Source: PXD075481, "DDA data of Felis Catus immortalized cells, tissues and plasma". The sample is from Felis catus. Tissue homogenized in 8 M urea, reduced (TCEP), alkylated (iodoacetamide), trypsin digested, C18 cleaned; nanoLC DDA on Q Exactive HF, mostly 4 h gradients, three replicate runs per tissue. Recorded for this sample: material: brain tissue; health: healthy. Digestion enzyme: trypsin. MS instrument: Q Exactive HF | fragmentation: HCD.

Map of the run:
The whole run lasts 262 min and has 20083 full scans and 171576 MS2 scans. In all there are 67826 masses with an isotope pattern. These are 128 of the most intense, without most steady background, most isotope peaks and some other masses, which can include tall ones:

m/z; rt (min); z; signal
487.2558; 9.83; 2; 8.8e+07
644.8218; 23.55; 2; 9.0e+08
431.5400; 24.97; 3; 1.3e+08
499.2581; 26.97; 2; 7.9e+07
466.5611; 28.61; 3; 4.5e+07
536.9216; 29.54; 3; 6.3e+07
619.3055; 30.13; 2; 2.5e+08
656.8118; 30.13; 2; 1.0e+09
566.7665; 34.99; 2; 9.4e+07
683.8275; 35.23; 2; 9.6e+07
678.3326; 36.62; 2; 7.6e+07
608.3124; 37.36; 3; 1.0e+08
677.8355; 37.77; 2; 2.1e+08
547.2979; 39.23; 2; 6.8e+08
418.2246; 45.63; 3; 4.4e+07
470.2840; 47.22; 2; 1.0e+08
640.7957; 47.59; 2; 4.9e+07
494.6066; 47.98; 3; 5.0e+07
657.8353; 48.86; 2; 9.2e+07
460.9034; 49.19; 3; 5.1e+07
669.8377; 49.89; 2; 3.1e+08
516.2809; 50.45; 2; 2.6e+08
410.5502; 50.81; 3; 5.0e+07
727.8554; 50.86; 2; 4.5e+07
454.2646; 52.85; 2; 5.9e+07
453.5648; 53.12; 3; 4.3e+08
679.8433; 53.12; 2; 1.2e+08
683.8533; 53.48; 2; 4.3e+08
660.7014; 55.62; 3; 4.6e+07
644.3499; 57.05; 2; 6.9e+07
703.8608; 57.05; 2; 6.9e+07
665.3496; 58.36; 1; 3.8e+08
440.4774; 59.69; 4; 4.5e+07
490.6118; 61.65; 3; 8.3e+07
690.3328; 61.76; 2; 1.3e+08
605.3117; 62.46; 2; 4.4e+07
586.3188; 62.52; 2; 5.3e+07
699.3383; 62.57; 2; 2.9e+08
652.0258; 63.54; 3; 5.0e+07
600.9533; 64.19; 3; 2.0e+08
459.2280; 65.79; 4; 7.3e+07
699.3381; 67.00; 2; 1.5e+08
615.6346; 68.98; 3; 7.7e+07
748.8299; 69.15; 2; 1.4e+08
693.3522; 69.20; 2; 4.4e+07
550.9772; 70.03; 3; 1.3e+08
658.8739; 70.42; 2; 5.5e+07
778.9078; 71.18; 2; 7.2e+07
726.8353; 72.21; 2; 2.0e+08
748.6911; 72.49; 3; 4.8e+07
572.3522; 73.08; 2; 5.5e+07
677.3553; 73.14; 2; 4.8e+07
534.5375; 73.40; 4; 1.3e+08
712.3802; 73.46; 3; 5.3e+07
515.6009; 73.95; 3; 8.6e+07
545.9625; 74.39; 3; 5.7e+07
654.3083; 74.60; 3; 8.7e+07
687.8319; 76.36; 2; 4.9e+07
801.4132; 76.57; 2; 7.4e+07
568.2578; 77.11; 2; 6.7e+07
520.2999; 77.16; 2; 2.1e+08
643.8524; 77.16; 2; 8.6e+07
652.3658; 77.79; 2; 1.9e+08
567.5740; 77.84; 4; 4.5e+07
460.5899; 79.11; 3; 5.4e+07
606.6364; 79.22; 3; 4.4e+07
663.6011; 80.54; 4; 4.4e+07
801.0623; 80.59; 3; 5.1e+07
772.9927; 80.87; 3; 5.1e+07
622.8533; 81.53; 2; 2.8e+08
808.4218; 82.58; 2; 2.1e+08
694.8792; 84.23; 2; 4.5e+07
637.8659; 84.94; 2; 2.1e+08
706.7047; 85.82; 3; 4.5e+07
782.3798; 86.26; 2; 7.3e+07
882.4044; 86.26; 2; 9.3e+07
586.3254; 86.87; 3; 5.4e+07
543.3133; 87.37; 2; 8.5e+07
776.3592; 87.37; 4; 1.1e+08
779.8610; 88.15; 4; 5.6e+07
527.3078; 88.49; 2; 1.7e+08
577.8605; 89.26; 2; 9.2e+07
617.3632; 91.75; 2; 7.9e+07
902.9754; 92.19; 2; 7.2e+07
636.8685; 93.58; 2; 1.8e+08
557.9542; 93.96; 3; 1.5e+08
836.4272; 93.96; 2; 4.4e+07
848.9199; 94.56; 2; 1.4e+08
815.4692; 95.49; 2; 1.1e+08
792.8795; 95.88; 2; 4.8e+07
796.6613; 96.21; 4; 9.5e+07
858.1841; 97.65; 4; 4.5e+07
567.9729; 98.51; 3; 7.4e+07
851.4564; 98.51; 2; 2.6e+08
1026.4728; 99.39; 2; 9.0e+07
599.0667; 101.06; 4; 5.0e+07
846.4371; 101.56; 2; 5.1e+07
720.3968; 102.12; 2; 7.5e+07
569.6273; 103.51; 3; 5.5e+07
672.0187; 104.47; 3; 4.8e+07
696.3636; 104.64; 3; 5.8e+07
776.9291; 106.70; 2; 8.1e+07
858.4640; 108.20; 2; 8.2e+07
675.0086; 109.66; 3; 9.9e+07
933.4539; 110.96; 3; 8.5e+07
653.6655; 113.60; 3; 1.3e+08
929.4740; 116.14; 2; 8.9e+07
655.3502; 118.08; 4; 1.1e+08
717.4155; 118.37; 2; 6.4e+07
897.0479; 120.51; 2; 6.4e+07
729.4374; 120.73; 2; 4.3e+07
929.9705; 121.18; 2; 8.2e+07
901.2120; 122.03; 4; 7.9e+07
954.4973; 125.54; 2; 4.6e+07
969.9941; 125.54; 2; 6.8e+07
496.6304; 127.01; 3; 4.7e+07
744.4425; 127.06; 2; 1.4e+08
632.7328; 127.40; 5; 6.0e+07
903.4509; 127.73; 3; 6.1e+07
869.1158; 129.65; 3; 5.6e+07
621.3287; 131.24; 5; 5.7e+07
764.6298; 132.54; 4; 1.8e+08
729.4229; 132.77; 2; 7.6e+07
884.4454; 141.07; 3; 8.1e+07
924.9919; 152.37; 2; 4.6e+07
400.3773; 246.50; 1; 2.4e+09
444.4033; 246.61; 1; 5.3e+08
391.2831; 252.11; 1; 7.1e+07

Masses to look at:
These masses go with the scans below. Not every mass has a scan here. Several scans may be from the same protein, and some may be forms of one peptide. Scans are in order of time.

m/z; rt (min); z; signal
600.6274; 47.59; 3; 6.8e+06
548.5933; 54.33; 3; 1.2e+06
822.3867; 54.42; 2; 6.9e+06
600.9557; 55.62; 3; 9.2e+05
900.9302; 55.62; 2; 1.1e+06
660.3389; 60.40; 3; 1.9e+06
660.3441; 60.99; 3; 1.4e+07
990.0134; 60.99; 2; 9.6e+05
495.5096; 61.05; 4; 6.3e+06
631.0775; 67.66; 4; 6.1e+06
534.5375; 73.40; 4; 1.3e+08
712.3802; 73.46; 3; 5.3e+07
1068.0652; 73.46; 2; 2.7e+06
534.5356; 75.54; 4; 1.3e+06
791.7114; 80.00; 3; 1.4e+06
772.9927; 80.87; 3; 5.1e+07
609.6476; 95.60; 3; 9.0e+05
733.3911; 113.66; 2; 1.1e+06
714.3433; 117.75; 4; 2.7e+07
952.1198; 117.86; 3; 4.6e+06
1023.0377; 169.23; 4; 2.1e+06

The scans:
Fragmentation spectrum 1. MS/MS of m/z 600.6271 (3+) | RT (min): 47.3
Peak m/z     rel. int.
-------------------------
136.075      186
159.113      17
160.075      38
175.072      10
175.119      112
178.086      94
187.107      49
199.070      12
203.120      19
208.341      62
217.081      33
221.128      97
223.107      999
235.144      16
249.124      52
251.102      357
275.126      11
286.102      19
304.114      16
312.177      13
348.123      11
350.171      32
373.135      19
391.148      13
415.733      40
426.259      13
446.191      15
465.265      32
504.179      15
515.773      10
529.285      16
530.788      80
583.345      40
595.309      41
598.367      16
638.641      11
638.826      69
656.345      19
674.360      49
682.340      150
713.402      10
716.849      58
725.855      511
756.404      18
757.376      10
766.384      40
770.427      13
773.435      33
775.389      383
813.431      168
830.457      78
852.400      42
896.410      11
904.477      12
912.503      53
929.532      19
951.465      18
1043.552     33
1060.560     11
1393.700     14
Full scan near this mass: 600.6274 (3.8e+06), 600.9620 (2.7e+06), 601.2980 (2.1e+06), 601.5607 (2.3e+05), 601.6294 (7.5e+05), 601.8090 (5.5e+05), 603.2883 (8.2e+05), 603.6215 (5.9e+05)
Peak labels: Imm-Y at 136.075, int(VS-CO) at 159.113, int(SS) at 175.072, y1 at 175.119, int(VS) at 187.107, int(SE-H2O) at 199.070, int(SE) at 217.081, a2 at 223.107, b2 at 251.102, int(SSE-H2O) at 286.102, int(SSE) at 304.114, int(SEM) at 348.123, b3 at 350.171, int(SSSE) at 391.148, y9^2+ at 415.733, y10^2+ at 465.265, y5-NH3 at 529.285, y11^2+ at 530.788, y12^2+ at 595.309, y13^2+ at 638.826, y14^2+ at 682.340, y15-H2O^2+ at 716.849, y15^2+ at 725.855, y8-NH3 at 756.404, y16-H2O^2+ at 766.384, y8 at 773.435, y16^2+ at 775.389, y9-NH3 at 813.431, y9 at 830.457, y10-NH3 at 912.503, y10 at 929.532, y11-NH3 at 1043.552, y11 at 1060.560
Leading candidate: SYVSSSEMVGGGLASGRR, 0.99

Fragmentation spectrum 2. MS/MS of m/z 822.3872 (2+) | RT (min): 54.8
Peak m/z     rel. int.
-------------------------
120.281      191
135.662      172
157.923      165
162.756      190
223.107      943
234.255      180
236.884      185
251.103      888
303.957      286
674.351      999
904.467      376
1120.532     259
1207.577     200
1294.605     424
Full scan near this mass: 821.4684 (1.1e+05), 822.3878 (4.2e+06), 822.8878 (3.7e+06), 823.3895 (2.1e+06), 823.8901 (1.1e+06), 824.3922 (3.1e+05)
Against scan 1, this peptide measures about 156.10 Da lighter. Shared peaks include that scan's b2. Moved by the same mass: that scan's y9 to 674.351 (y8 here), y11 to 904.467 (y10 here).
Peak labels: a2 at 223.107, b2 at 251.103, y8 at 674.351, y10 at 904.467, y12 at 1120.532, y13 at 1207.577, y14 at 1294.605
Leading candidate: SYVSSSEMVGGGLASGR, 0.90

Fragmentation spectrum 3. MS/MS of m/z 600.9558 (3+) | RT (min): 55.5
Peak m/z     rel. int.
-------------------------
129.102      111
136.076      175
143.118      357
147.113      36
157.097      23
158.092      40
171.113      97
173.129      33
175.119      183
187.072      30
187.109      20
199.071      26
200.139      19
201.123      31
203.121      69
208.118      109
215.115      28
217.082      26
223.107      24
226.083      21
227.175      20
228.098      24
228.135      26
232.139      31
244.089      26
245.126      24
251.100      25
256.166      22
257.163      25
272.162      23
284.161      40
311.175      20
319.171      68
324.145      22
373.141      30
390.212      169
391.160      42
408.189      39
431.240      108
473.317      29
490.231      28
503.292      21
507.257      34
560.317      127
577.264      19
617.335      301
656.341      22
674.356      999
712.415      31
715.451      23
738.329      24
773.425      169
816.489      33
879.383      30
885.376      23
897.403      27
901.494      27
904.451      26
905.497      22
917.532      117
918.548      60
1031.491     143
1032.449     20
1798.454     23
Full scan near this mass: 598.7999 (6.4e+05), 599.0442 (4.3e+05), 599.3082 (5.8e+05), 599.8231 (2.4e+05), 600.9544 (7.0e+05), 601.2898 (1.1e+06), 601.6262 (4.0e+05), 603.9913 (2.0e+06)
Compared with scan 2, this peptide measures about 157.09 Da heavier. Shared peaks include scan 2's y8 and y10. Shifted by that mass: that scan's b2 to 408.189 (b3 here).
Peak labels: int(VG-CO) at 129.102, Imm-Y at 136.076, int(GL-CO) at 143.118, int(VG) at 157.097, y1-NH3 at 158.092, int(GL) at 171.113, y1 at 175.119, int(VS) at 187.109, int(SE-H2O) at 199.071, y2-NH3 at 215.115, int(SE) at 217.082, int(SY-CO) at 223.107, b2-NH3 at 228.098, int(GGL) at 228.135, y2 at 232.139, b2 at 245.126, int(SY) at 251.100, int(LAS) at 272.162, y3 at 319.171, y4 at 390.212, b3-NH3 at 391.160, b3 at 408.189, b4-NH3 at 490.231, y5 at 503.292, b4 at 507.257, y6 at 560.317, b5-NH3 at 577.264, y7 at 617.335, y8-H2O at 656.341, y8 at 674.356, y9 at 773.425, b8-H2O at 879.383, b8 at 897.403, y10 at 904.451
Leading candidate: R(cit)SYVSSSEMVGGGLASGR, 0.90

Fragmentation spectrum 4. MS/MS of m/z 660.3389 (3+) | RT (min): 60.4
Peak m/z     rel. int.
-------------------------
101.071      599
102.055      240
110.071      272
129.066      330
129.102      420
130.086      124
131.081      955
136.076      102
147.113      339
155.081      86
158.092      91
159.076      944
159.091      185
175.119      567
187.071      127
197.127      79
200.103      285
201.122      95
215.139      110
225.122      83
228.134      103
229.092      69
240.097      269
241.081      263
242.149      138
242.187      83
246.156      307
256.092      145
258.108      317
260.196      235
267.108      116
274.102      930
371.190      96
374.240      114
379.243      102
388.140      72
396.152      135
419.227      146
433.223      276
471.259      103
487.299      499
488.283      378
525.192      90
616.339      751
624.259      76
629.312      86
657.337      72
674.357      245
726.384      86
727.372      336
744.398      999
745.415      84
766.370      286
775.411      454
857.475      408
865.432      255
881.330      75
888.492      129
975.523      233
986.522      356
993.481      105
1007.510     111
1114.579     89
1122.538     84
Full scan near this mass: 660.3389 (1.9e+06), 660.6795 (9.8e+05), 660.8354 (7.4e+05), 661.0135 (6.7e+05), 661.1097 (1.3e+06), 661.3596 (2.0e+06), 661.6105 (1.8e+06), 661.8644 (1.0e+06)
Peak labels: Imm-Q at 101.071, Imm-E at 102.055, Imm-H at 110.071, y1-NH3 at 158.092, y1 at 175.119, b2 at 242.187, y2 at 246.156, int(QEL) at 371.190, b3 at 379.243, int(HEE) at 396.152, b7^2+ at 433.223, y4 at 487.299, int(HEEE) at 525.192, y5 at 616.339, y6-H2O at 726.384, y6-NH3 at 727.372, y6 at 744.398, b6 at 766.370, y7 at 857.475, b7 at 865.432, y8 at 986.522, y9 at 1114.579, b9 at 1122.538
Leading candidate: KIHEEEVQELQEQLAR, 0.99

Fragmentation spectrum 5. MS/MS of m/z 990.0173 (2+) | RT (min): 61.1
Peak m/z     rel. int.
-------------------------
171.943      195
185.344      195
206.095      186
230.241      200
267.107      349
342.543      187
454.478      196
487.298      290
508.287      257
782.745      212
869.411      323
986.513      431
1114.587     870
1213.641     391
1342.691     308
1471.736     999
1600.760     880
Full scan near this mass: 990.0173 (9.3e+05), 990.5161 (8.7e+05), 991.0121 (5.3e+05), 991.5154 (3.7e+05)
Same neutral mass as scan 4, at another charge. The peaks in common include scan 4's y4, y8 and y9.
Peak labels: int(HE) at 267.107, y4 at 487.298, b4 at 508.287, y14^2+ at 869.411, y8 at 986.513, y9 at 1114.587, y10 at 1213.641, y11 at 1342.691, y12 at 1471.736, y13 at 1600.760
Leading candidate: KIHEEEVQELQEQLAR, 0.99

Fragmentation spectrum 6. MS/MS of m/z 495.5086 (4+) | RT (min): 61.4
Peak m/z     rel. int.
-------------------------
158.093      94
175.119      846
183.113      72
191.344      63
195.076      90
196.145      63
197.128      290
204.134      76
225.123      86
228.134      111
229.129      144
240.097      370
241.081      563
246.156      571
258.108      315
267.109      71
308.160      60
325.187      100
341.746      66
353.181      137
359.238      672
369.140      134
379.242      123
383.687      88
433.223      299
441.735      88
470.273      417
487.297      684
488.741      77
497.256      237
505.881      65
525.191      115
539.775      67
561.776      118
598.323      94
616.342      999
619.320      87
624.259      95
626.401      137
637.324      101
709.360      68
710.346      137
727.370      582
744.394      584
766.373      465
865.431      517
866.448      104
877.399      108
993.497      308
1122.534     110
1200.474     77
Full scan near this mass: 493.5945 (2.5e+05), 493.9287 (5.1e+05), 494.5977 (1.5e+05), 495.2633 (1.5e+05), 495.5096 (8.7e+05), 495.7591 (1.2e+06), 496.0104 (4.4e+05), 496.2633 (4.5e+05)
The same neutral mass as scan 4, in a different charge state. Recurring here: scan 4's b7, b7^2+, b9, y1, y2, y4, y5 and y6.
Peak labels: y1-NH3 at 158.093, y1 at 175.119, int(VQ) at 228.134, y2-NH3 at 229.129, int(QE-H2O) at 240.097, y2 at 246.156, int(QE) at 258.108, int(HE) at 267.109, y3 at 359.238, b3 at 379.242, b6^2+ at 383.687, b7^2+ at 433.223, y4-NH3 at 470.273, y4 at 487.297, b8-NH3^2+ at 488.741, b8^2+ at 497.256, int(HEEE) at 525.191, b9^2+ at 561.776, y5-H2O at 598.323, y5 at 616.342, b5-H2O at 619.320, b5 at 637.324, y6-NH3 at 727.370, y6 at 744.394, b6 at 766.373, b7 at 865.431, b8 at 993.497, b9 at 1122.534
Leading candidate: KIHEEEVQELQEQLAR, 0.99

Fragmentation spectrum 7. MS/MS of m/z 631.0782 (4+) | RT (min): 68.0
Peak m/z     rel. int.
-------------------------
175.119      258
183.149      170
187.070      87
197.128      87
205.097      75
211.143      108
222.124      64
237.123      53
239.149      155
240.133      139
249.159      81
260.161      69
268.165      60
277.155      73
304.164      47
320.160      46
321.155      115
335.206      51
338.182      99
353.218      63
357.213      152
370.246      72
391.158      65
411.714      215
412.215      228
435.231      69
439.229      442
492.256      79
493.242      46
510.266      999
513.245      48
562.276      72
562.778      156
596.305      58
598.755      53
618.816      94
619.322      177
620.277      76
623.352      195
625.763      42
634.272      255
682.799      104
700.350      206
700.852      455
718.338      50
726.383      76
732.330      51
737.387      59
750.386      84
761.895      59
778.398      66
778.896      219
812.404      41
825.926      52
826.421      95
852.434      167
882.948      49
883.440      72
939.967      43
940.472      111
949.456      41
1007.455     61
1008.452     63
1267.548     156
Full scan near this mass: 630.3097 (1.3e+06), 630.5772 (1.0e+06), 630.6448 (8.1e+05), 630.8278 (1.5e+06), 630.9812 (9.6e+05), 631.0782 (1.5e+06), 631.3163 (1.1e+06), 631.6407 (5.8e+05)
Peak labels: y1 at 175.119, b2-H2O at 239.149, b2-NH3 at 240.133, y2-NH3 at 321.155, y2 at 338.182, b3-NH3 at 353.218, b3 at 370.246, y3 at 439.229, y4-H2O at 492.256, y4-NH3 at 493.242, y4 at 510.266, b5-NH3 at 596.305, y5 at 623.352, b12-NH3^2+ at 726.383, y6 at 737.387, b13-NH3^2+ at 761.895, b14-H2O^2+ at 825.926, b14-NH3^2+ at 826.421, y7 at 852.434, b15-H2O^2+ at 883.440, b16-H2O^2+ at 940.472, b16^2+ at 949.456
Leading candidate: QKLQDETNLRLEAEN(deam)NLATYR at M+1, 0.45 / QKLQDETNLRLEAENNLATYR at M+2, 0.30 / QKLQDETNLRLEAENN(deam)LATYR at M+1, 0.05

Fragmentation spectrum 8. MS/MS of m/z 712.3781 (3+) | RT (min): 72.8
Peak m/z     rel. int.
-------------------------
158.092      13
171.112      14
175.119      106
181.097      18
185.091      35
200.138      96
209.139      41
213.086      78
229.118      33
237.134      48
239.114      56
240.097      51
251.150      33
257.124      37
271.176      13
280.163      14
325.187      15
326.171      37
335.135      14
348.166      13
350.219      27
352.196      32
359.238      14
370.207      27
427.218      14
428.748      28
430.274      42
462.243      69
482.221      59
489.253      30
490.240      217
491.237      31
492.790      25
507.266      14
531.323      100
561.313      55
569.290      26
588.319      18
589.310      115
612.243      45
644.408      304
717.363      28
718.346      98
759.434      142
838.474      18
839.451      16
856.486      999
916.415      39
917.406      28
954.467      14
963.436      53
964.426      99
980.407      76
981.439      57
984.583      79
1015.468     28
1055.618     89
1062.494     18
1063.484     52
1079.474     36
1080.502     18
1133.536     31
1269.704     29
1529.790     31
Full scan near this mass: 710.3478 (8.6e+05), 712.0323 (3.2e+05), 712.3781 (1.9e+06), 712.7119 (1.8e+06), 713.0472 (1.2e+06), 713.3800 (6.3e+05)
Peak labels: y1-NH3 at 158.092, int(VA) at 171.112, y1 at 175.119, int(PD-CO) at 185.091, int(AK) at 200.138, int(HV-CO) at 209.139, int(PD) at 213.086, int(VE) at 229.118, int(HV) at 237.134, b2-H2O at 239.114, b2-NH3 at 240.097, int(IH) at 251.150, b2 at 257.124, y2-NH3 at 271.176, int(PDL) at 326.171, int(IHV) at 350.219, b3-H2O at 352.196, y3 at 359.238, b3 at 370.207, int(PDLT) at 427.218, y8^2+ at 428.748, y4 at 430.274, b8-H2O^2+ at 482.221, b4-H2O at 489.253, b4-NH3 at 490.240, y9^2+ at 492.790, b4 at 507.266, y5 at 531.323, int(PDLTAA) at 569.290, b5-H2O at 588.319, b5-NH3 at 589.310, y6 at 644.408, b6-H2O at 717.363, b6-NH3 at 718.346, y7 at 759.434, y8-H2O at 838.474, y8-NH3 at 839.451, y8 at 856.486, b8-H2O at 963.436, b8-NH3 at 964.426, b8 at 981.439, y9 at 984.583, y10 at 1055.618, b9-H2O at 1062.494, b9-NH3 at 1063.484, b9 at 1080.502, b10-H2O at 1133.536, y12 at 1269.704, y14 at 1529.790
Leading candidate: QQIHVEMDVAKPDLTAALR, 0.99

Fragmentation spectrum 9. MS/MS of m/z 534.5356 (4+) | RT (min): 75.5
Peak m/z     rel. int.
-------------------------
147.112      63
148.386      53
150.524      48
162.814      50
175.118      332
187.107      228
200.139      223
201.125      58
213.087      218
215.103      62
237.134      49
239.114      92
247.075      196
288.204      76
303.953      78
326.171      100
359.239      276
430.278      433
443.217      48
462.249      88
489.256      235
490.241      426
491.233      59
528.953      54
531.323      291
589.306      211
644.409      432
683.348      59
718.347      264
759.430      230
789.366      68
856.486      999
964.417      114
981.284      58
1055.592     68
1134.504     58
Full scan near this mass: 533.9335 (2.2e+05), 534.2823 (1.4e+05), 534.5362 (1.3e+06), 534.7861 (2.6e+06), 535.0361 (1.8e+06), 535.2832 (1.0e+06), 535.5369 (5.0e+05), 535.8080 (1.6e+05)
Same neutral mass as scan 8, in a different charge state, but 3 min later. Recurring here: that scan's y1, y3, y4, y5, y6, y7 and y8.
Peak labels: y1 at 175.118, int(DV-CO) at 187.107, int(AK) at 200.139, int(PD) at 213.087, int(DV) at 215.103, int(HV) at 237.134, b2-H2O at 239.114, int(MD) at 247.075, y2 at 288.204, int(PDL) at 326.171, y3 at 359.239, y4 at 430.278, b4-H2O at 489.256, b4-NH3 at 490.241, b8^2+ at 491.233, y5 at 531.323, y16^3+ at 589.306, y6 at 644.409, b6-NH3 at 718.347, y7 at 759.430, y8 at 856.486, b8-NH3 at 964.417, b10-NH3 at 1134.504
Leading candidate: QQIHVEMDVAKPDLTAALR, 0.99

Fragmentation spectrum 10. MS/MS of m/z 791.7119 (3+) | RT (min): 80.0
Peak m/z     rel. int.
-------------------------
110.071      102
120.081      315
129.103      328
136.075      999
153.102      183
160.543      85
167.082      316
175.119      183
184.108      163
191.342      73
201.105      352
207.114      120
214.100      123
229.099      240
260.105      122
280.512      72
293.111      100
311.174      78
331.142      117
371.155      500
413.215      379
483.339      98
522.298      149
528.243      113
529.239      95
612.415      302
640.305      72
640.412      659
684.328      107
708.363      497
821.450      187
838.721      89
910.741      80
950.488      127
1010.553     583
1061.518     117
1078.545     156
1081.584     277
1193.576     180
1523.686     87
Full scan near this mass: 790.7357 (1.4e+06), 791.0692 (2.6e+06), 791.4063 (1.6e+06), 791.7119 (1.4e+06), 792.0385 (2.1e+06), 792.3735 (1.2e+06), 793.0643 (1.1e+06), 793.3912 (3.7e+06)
Peak labels: Imm-Y at 136.075, y1 at 175.119, b2 at 260.105, b3 at 331.142, y4 at 522.298, y6 at 708.363, y7 at 821.450, y8 at 950.488, y9-NH3 at 1061.518, y9 at 1078.545, y10 at 1193.576
Leading candidate: QMAYENLSDKDQELGEYLAR, 0.90

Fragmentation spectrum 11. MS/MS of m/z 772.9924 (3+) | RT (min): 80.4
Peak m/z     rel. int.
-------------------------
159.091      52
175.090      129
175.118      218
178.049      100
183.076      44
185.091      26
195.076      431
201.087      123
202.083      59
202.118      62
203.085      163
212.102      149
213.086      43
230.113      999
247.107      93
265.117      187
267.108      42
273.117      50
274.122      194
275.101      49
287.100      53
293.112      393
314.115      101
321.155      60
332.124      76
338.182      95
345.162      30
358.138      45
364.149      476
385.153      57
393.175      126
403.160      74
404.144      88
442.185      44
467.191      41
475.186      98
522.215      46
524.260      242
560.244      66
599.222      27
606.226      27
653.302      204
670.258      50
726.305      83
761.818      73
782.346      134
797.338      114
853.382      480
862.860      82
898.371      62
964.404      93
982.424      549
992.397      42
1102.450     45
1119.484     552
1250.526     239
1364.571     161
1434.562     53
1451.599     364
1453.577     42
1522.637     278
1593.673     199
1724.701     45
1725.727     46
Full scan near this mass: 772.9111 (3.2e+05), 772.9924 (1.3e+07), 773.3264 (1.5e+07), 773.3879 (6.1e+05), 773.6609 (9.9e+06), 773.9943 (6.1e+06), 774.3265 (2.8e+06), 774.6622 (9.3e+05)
Peak labels: Imm-W at 159.091, int(AM-CO) at 175.090, y1 at 175.118, int(EA-H2O) at 183.076, int(EA) at 201.087, int(SN) at 202.083, a2 at 202.118, int(AM) at 203.085, b2-H2O at 212.102, b2-NH3 at 213.086, b2 at 230.113, int(YE-CO) at 265.117, int(HE) at 267.108, int(ASN) at 273.117, int(AMA) at 274.122, int(YE-H2O) at 275.101, int(YE) at 293.112, int(EAM-H2O) at 314.115, y2-NH3 at 321.155, int(EAM) at 332.124, y2 at 338.182, int(YEA) at 364.149, b3 at 393.175, int(EAMA) at 403.160, int(HEAE) at 467.191, b4 at 522.215, y3 at 524.260, y8^2+ at 560.244, y4 at 653.302, y11^2+ at 726.305, y12^2+ at 761.818, y5 at 782.346, y13^2+ at 797.338, y6 at 853.382, y14^2+ at 862.860, y15^2+ at 898.371, y7-H2O at 964.404, y7 at 982.424, y8-NH3 at 1102.450, y8 at 1119.484, y9 at 1250.526, y10 at 1364.571, y11-NH3 at 1434.562, y11 at 1451.599, y12 at 1522.637, y13 at 1593.673, y14 at 1724.701
Leading candidate: TQYEAMAASNMHEAEEWYR, 0.99

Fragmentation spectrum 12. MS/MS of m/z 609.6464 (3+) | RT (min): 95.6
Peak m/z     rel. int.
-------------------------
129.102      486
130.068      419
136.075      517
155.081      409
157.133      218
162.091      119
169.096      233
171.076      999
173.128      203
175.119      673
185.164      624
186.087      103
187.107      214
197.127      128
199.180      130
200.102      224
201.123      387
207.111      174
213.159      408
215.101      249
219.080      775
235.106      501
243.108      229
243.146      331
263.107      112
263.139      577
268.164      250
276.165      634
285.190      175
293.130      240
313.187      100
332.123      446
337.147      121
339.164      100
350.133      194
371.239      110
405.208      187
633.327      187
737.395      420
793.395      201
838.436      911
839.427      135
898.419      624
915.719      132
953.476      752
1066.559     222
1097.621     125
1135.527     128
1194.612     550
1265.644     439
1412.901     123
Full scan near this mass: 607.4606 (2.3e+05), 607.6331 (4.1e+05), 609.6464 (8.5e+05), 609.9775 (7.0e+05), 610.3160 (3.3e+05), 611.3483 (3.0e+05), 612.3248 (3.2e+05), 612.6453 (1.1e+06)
Peak labels: y1 at 175.119, a2 at 187.107, int(AGA) at 200.102, b2 at 215.101, y2 at 276.165, int(LAGA) at 313.187, int(DFS-H2O) at 332.123, int(DFS) at 350.133, y3 at 405.208, b6 at 633.327, y6 at 737.395, y7 at 838.436, y8 at 953.476, y9 at 1066.559, y11 at 1194.612, y12 at 1265.644
Leading candidate: VDFSLAGALN(deam)TGFKETR, 0.95

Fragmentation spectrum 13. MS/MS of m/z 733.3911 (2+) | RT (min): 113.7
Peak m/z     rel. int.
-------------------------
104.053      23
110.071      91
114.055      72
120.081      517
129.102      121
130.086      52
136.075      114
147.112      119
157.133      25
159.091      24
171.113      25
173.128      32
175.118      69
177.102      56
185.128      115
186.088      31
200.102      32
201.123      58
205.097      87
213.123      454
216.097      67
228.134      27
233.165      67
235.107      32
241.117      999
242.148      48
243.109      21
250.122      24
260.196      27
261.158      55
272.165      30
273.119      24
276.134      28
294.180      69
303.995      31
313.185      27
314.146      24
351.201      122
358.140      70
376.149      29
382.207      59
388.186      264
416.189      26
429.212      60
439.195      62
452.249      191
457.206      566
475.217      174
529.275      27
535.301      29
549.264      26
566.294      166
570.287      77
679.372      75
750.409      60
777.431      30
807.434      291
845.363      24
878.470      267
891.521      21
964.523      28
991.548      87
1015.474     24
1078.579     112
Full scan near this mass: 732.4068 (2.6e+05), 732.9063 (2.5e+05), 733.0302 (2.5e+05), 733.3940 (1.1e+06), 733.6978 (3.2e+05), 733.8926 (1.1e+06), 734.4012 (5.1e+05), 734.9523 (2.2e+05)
Peak labels: Imm-F at 120.081, y1-H2O at 129.102, y1-NH3 at 130.086, y1 at 147.112, int(LA-CO) at 157.133, int(SL-CO) at 173.128, int(GF-CO) at 177.102, int(LA) at 185.128, int(AGA) at 200.102, int(SL) at 201.123, int(GF) at 205.097, a2 at 213.123, int(NT) at 216.097, int(LN) at 228.134, int(FS) at 235.107, b2 at 241.117, int(LAG) at 242.148, int(NTG) at 273.119, y2 at 294.180, int(LAGA) at 313.185, y3 at 351.201, b3 at 388.186, y4 at 452.249, b4-H2O at 457.206, b4 at 475.217, y5-NH3 at 549.264, y5 at 566.294, b5-H2O at 570.287, y6 at 679.372, y7 at 750.409, y8 at 807.434, y9 at 878.470, y10 at 991.548, y11 at 1078.579
Leading candidate: (+26)-VDFSLAGALNTGFK, 0.90

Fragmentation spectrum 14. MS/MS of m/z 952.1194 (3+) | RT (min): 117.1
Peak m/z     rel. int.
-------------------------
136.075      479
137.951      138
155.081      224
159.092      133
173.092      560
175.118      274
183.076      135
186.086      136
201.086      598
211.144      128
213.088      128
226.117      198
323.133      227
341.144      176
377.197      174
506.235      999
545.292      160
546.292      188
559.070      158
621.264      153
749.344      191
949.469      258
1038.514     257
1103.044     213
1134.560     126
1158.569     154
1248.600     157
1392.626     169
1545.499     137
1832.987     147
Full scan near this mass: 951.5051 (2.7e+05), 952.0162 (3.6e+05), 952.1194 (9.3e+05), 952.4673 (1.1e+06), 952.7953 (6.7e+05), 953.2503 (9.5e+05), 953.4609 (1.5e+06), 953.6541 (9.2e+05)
Peak labels: Imm-Y at 136.075, a2 at 173.092, y1 at 175.118, b2-H2O at 183.076, int(GQ) at 186.086, b2 at 201.086, b4-H2O at 341.144, y3 at 377.197, y4 at 506.235, y5 at 621.264, y8 at 949.469, y18^2+ at 1038.514, y19^2+ at 1103.044, y10 at 1134.560, y20-NH3^2+ at 1158.569, y21^2+ at 1248.600, y12 at 1392.626
Leading candidate: EAASYQEALTRLEEEGQSLKDEMAR, 0.90

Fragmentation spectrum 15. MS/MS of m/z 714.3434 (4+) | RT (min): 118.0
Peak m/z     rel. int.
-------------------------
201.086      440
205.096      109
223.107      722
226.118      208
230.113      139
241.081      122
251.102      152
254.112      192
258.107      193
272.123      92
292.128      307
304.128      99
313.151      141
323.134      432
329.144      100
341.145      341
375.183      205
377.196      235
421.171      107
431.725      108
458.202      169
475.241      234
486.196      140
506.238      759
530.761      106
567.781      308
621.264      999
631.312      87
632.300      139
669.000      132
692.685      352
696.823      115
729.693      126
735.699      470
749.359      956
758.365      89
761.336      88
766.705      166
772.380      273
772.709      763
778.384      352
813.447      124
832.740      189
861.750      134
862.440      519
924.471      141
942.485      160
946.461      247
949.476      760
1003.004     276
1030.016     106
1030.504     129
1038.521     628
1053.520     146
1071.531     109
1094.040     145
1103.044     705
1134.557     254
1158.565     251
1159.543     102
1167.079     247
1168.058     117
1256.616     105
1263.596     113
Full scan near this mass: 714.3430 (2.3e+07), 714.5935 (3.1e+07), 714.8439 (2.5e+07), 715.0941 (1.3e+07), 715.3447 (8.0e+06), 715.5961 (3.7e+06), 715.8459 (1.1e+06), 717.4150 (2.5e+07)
The same neutral mass as scan 14, at another charge. Recurring here: scan 14's b2, y3, y4, y5, y8, y10, y18^2+ and y19^2+.
Peak labels: b2 at 201.086, int(SY-CO) at 223.107, int(AAS) at 230.113, int(SY) at 251.102, b3-H2O at 254.112, int(QE) at 258.107, b3 at 272.123, int(YQ) at 292.128, int(QEA) at 329.144, b4-H2O at 341.145, y6^2+ at 375.183, y3 at 377.196, int(YQE) at 421.171, y7^2+ at 431.725, y8^2+ at 475.241, y4 at 506.238, y9-NH3^2+ at 530.761, y10^2+ at 567.781, y5 at 621.264, y16^3+ at 631.312, y11^2+ at 632.300, y17^3+ at 669.000, y18^3+ at 692.685, y12^2+ at 696.823, y19^3+ at 735.699, y6 at 749.359, y20^3+ at 778.384, y21^3+ at 832.740, y22^3+ at 861.750, y7 at 862.440, y16^2+ at 946.461, y8 at 949.476, y17^2+ at 1003.004, y18-NH3^2+ at 1030.016, y18^2+ at 1038.521, y19-H2O^2+ at 1094.040, y19^2+ at 1103.044, y10 at 1134.557, y20-NH3^2+ at 1158.565, y20^2+ at 1167.079, y11 at 1263.596
Leading candidate: EAASYQEALTRLEEEGQSLKDEMAR, 0.99

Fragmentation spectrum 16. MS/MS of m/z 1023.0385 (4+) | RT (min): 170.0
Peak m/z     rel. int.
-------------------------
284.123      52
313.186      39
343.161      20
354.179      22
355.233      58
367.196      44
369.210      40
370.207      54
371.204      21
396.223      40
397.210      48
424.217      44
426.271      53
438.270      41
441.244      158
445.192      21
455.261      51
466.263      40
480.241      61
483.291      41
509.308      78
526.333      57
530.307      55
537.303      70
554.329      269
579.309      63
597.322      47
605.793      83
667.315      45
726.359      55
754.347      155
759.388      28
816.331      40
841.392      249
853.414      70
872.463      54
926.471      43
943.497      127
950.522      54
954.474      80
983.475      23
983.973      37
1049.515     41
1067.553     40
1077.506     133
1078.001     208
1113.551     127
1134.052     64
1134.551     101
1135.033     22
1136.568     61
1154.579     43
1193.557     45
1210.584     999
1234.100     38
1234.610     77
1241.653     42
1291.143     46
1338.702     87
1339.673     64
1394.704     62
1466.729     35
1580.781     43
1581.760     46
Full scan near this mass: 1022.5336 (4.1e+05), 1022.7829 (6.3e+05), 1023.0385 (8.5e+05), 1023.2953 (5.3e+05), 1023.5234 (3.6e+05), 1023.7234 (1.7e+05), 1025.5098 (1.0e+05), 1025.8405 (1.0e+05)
Peak labels: int(PEG) at 284.123, int(QAL) at 313.186, b4 at 370.207, int(NQK) at 371.204, int(LPEG) at 397.210, b5-NH3 at 424.217, b5 at 441.244, int(TVED) at 445.192, a6 at 526.333, b6-NH3 at 537.303, b6 at 554.329, int(PEGLTV) at 597.322, y10^2+ at 605.793, y5 at 667.315, y6 at 754.347, y7 at 853.414, b10 at 950.522, y17^2+ at 983.475, y17^2+ M+1 at 983.973, y19^2+ at 1077.506, y19^2+ M+1 at 1078.001, y20^2+ at 1134.052, y20^2+ M+1 at 1134.551, y10-NH3 at 1193.557, y10 at 1210.584, y22^2+ at 1234.100, y22^2+ M+1 at 1234.610, b14 at 1394.704, y12 at 1466.729, y13 at 1580.781
Leading candidate: AVAQALPEGLTVEDILSLLGMENAANQKPPYVSSQYNR at M+2, 0.75 / AVAQALPEGLTVEDILSLLGMENAAN(deam)QKPPYVSSQYNR at M+1, 0.05 / AVAQALPEGLTVEDILSLLGMEN(deam)AANQKPPYVSSQYNR at M+1, 0.05

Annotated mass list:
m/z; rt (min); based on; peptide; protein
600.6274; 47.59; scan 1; SYVSSSEMVGGGLASGRR; GFAP
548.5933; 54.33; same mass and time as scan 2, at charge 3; SYVSSSEMVGGGLASGR; GFAP
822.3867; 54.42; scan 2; SYVSSSEMVGGGLASGR; GFAP
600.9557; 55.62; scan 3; R(cit)SYVSSSEMVGGGLASGR; GFAP
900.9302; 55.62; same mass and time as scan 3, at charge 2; R(cit)SYVSSSEMVGGGLASGR; GFAP
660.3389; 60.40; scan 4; KIHEEEVQELQEQLAR; GFAP
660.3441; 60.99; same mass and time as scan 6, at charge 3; KIHEEEVQELQEQLAR; GFAP
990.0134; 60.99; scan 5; KIHEEEVQELQEQLAR; GFAP
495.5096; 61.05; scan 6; KIHEEEVQELQEQLAR; GFAP
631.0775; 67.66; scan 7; QKLQDETNLRLEAEN(deam)NLATYR at M+1 (uncertain); GFAP
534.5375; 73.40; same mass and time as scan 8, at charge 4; QQIHVEMDVAKPDLTAALR; GFAP
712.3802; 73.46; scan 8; QQIHVEMDVAKPDLTAALR; GFAP
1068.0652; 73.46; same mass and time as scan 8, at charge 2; QQIHVEMDVAKPDLTAALR; GFAP
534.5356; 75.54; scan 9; QQIHVEMDVAKPDLTAALR; GFAP
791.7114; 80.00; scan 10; QMAYENLSDKDQELGEYLAR; SCG2
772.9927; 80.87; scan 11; TQYEAMAASNMHEAEEWYR; GFAP
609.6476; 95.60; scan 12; VDFSLAGALN(deam)TGFKETR; GFAP
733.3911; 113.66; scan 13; (+26)-VDFSLAGALNTGFK; GFAP
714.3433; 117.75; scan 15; EAASYQEALTRLEEEGQSLKDEMAR; GFAP
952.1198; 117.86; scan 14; EAASYQEALTRLEEEGQSLKDEMAR; GFAP
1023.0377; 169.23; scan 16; AVAQALPEGLTVEDILSLLGMENAANQKPPYVSSQYNR at M+2 (uncertain); SCG2

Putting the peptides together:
- Scans 1, 2, 3, 4, 5, 6, 7, 8, 9, 11, 12, 13, 14 and 15: 10 peptides of Glial fibrillary acidic protein (GFAP, A0ABI7WV05). These scans cover residues 12-30, 50-66, 153-173, 202-236, 240-258 and 320-344 of its 472 residues.
- Scans 10 and 16: 2 peptides of Secretogranin-2 (SCG2, A0ABI7XXW6). These scans cover residues 485-522 and 554-573 of its 680 residues.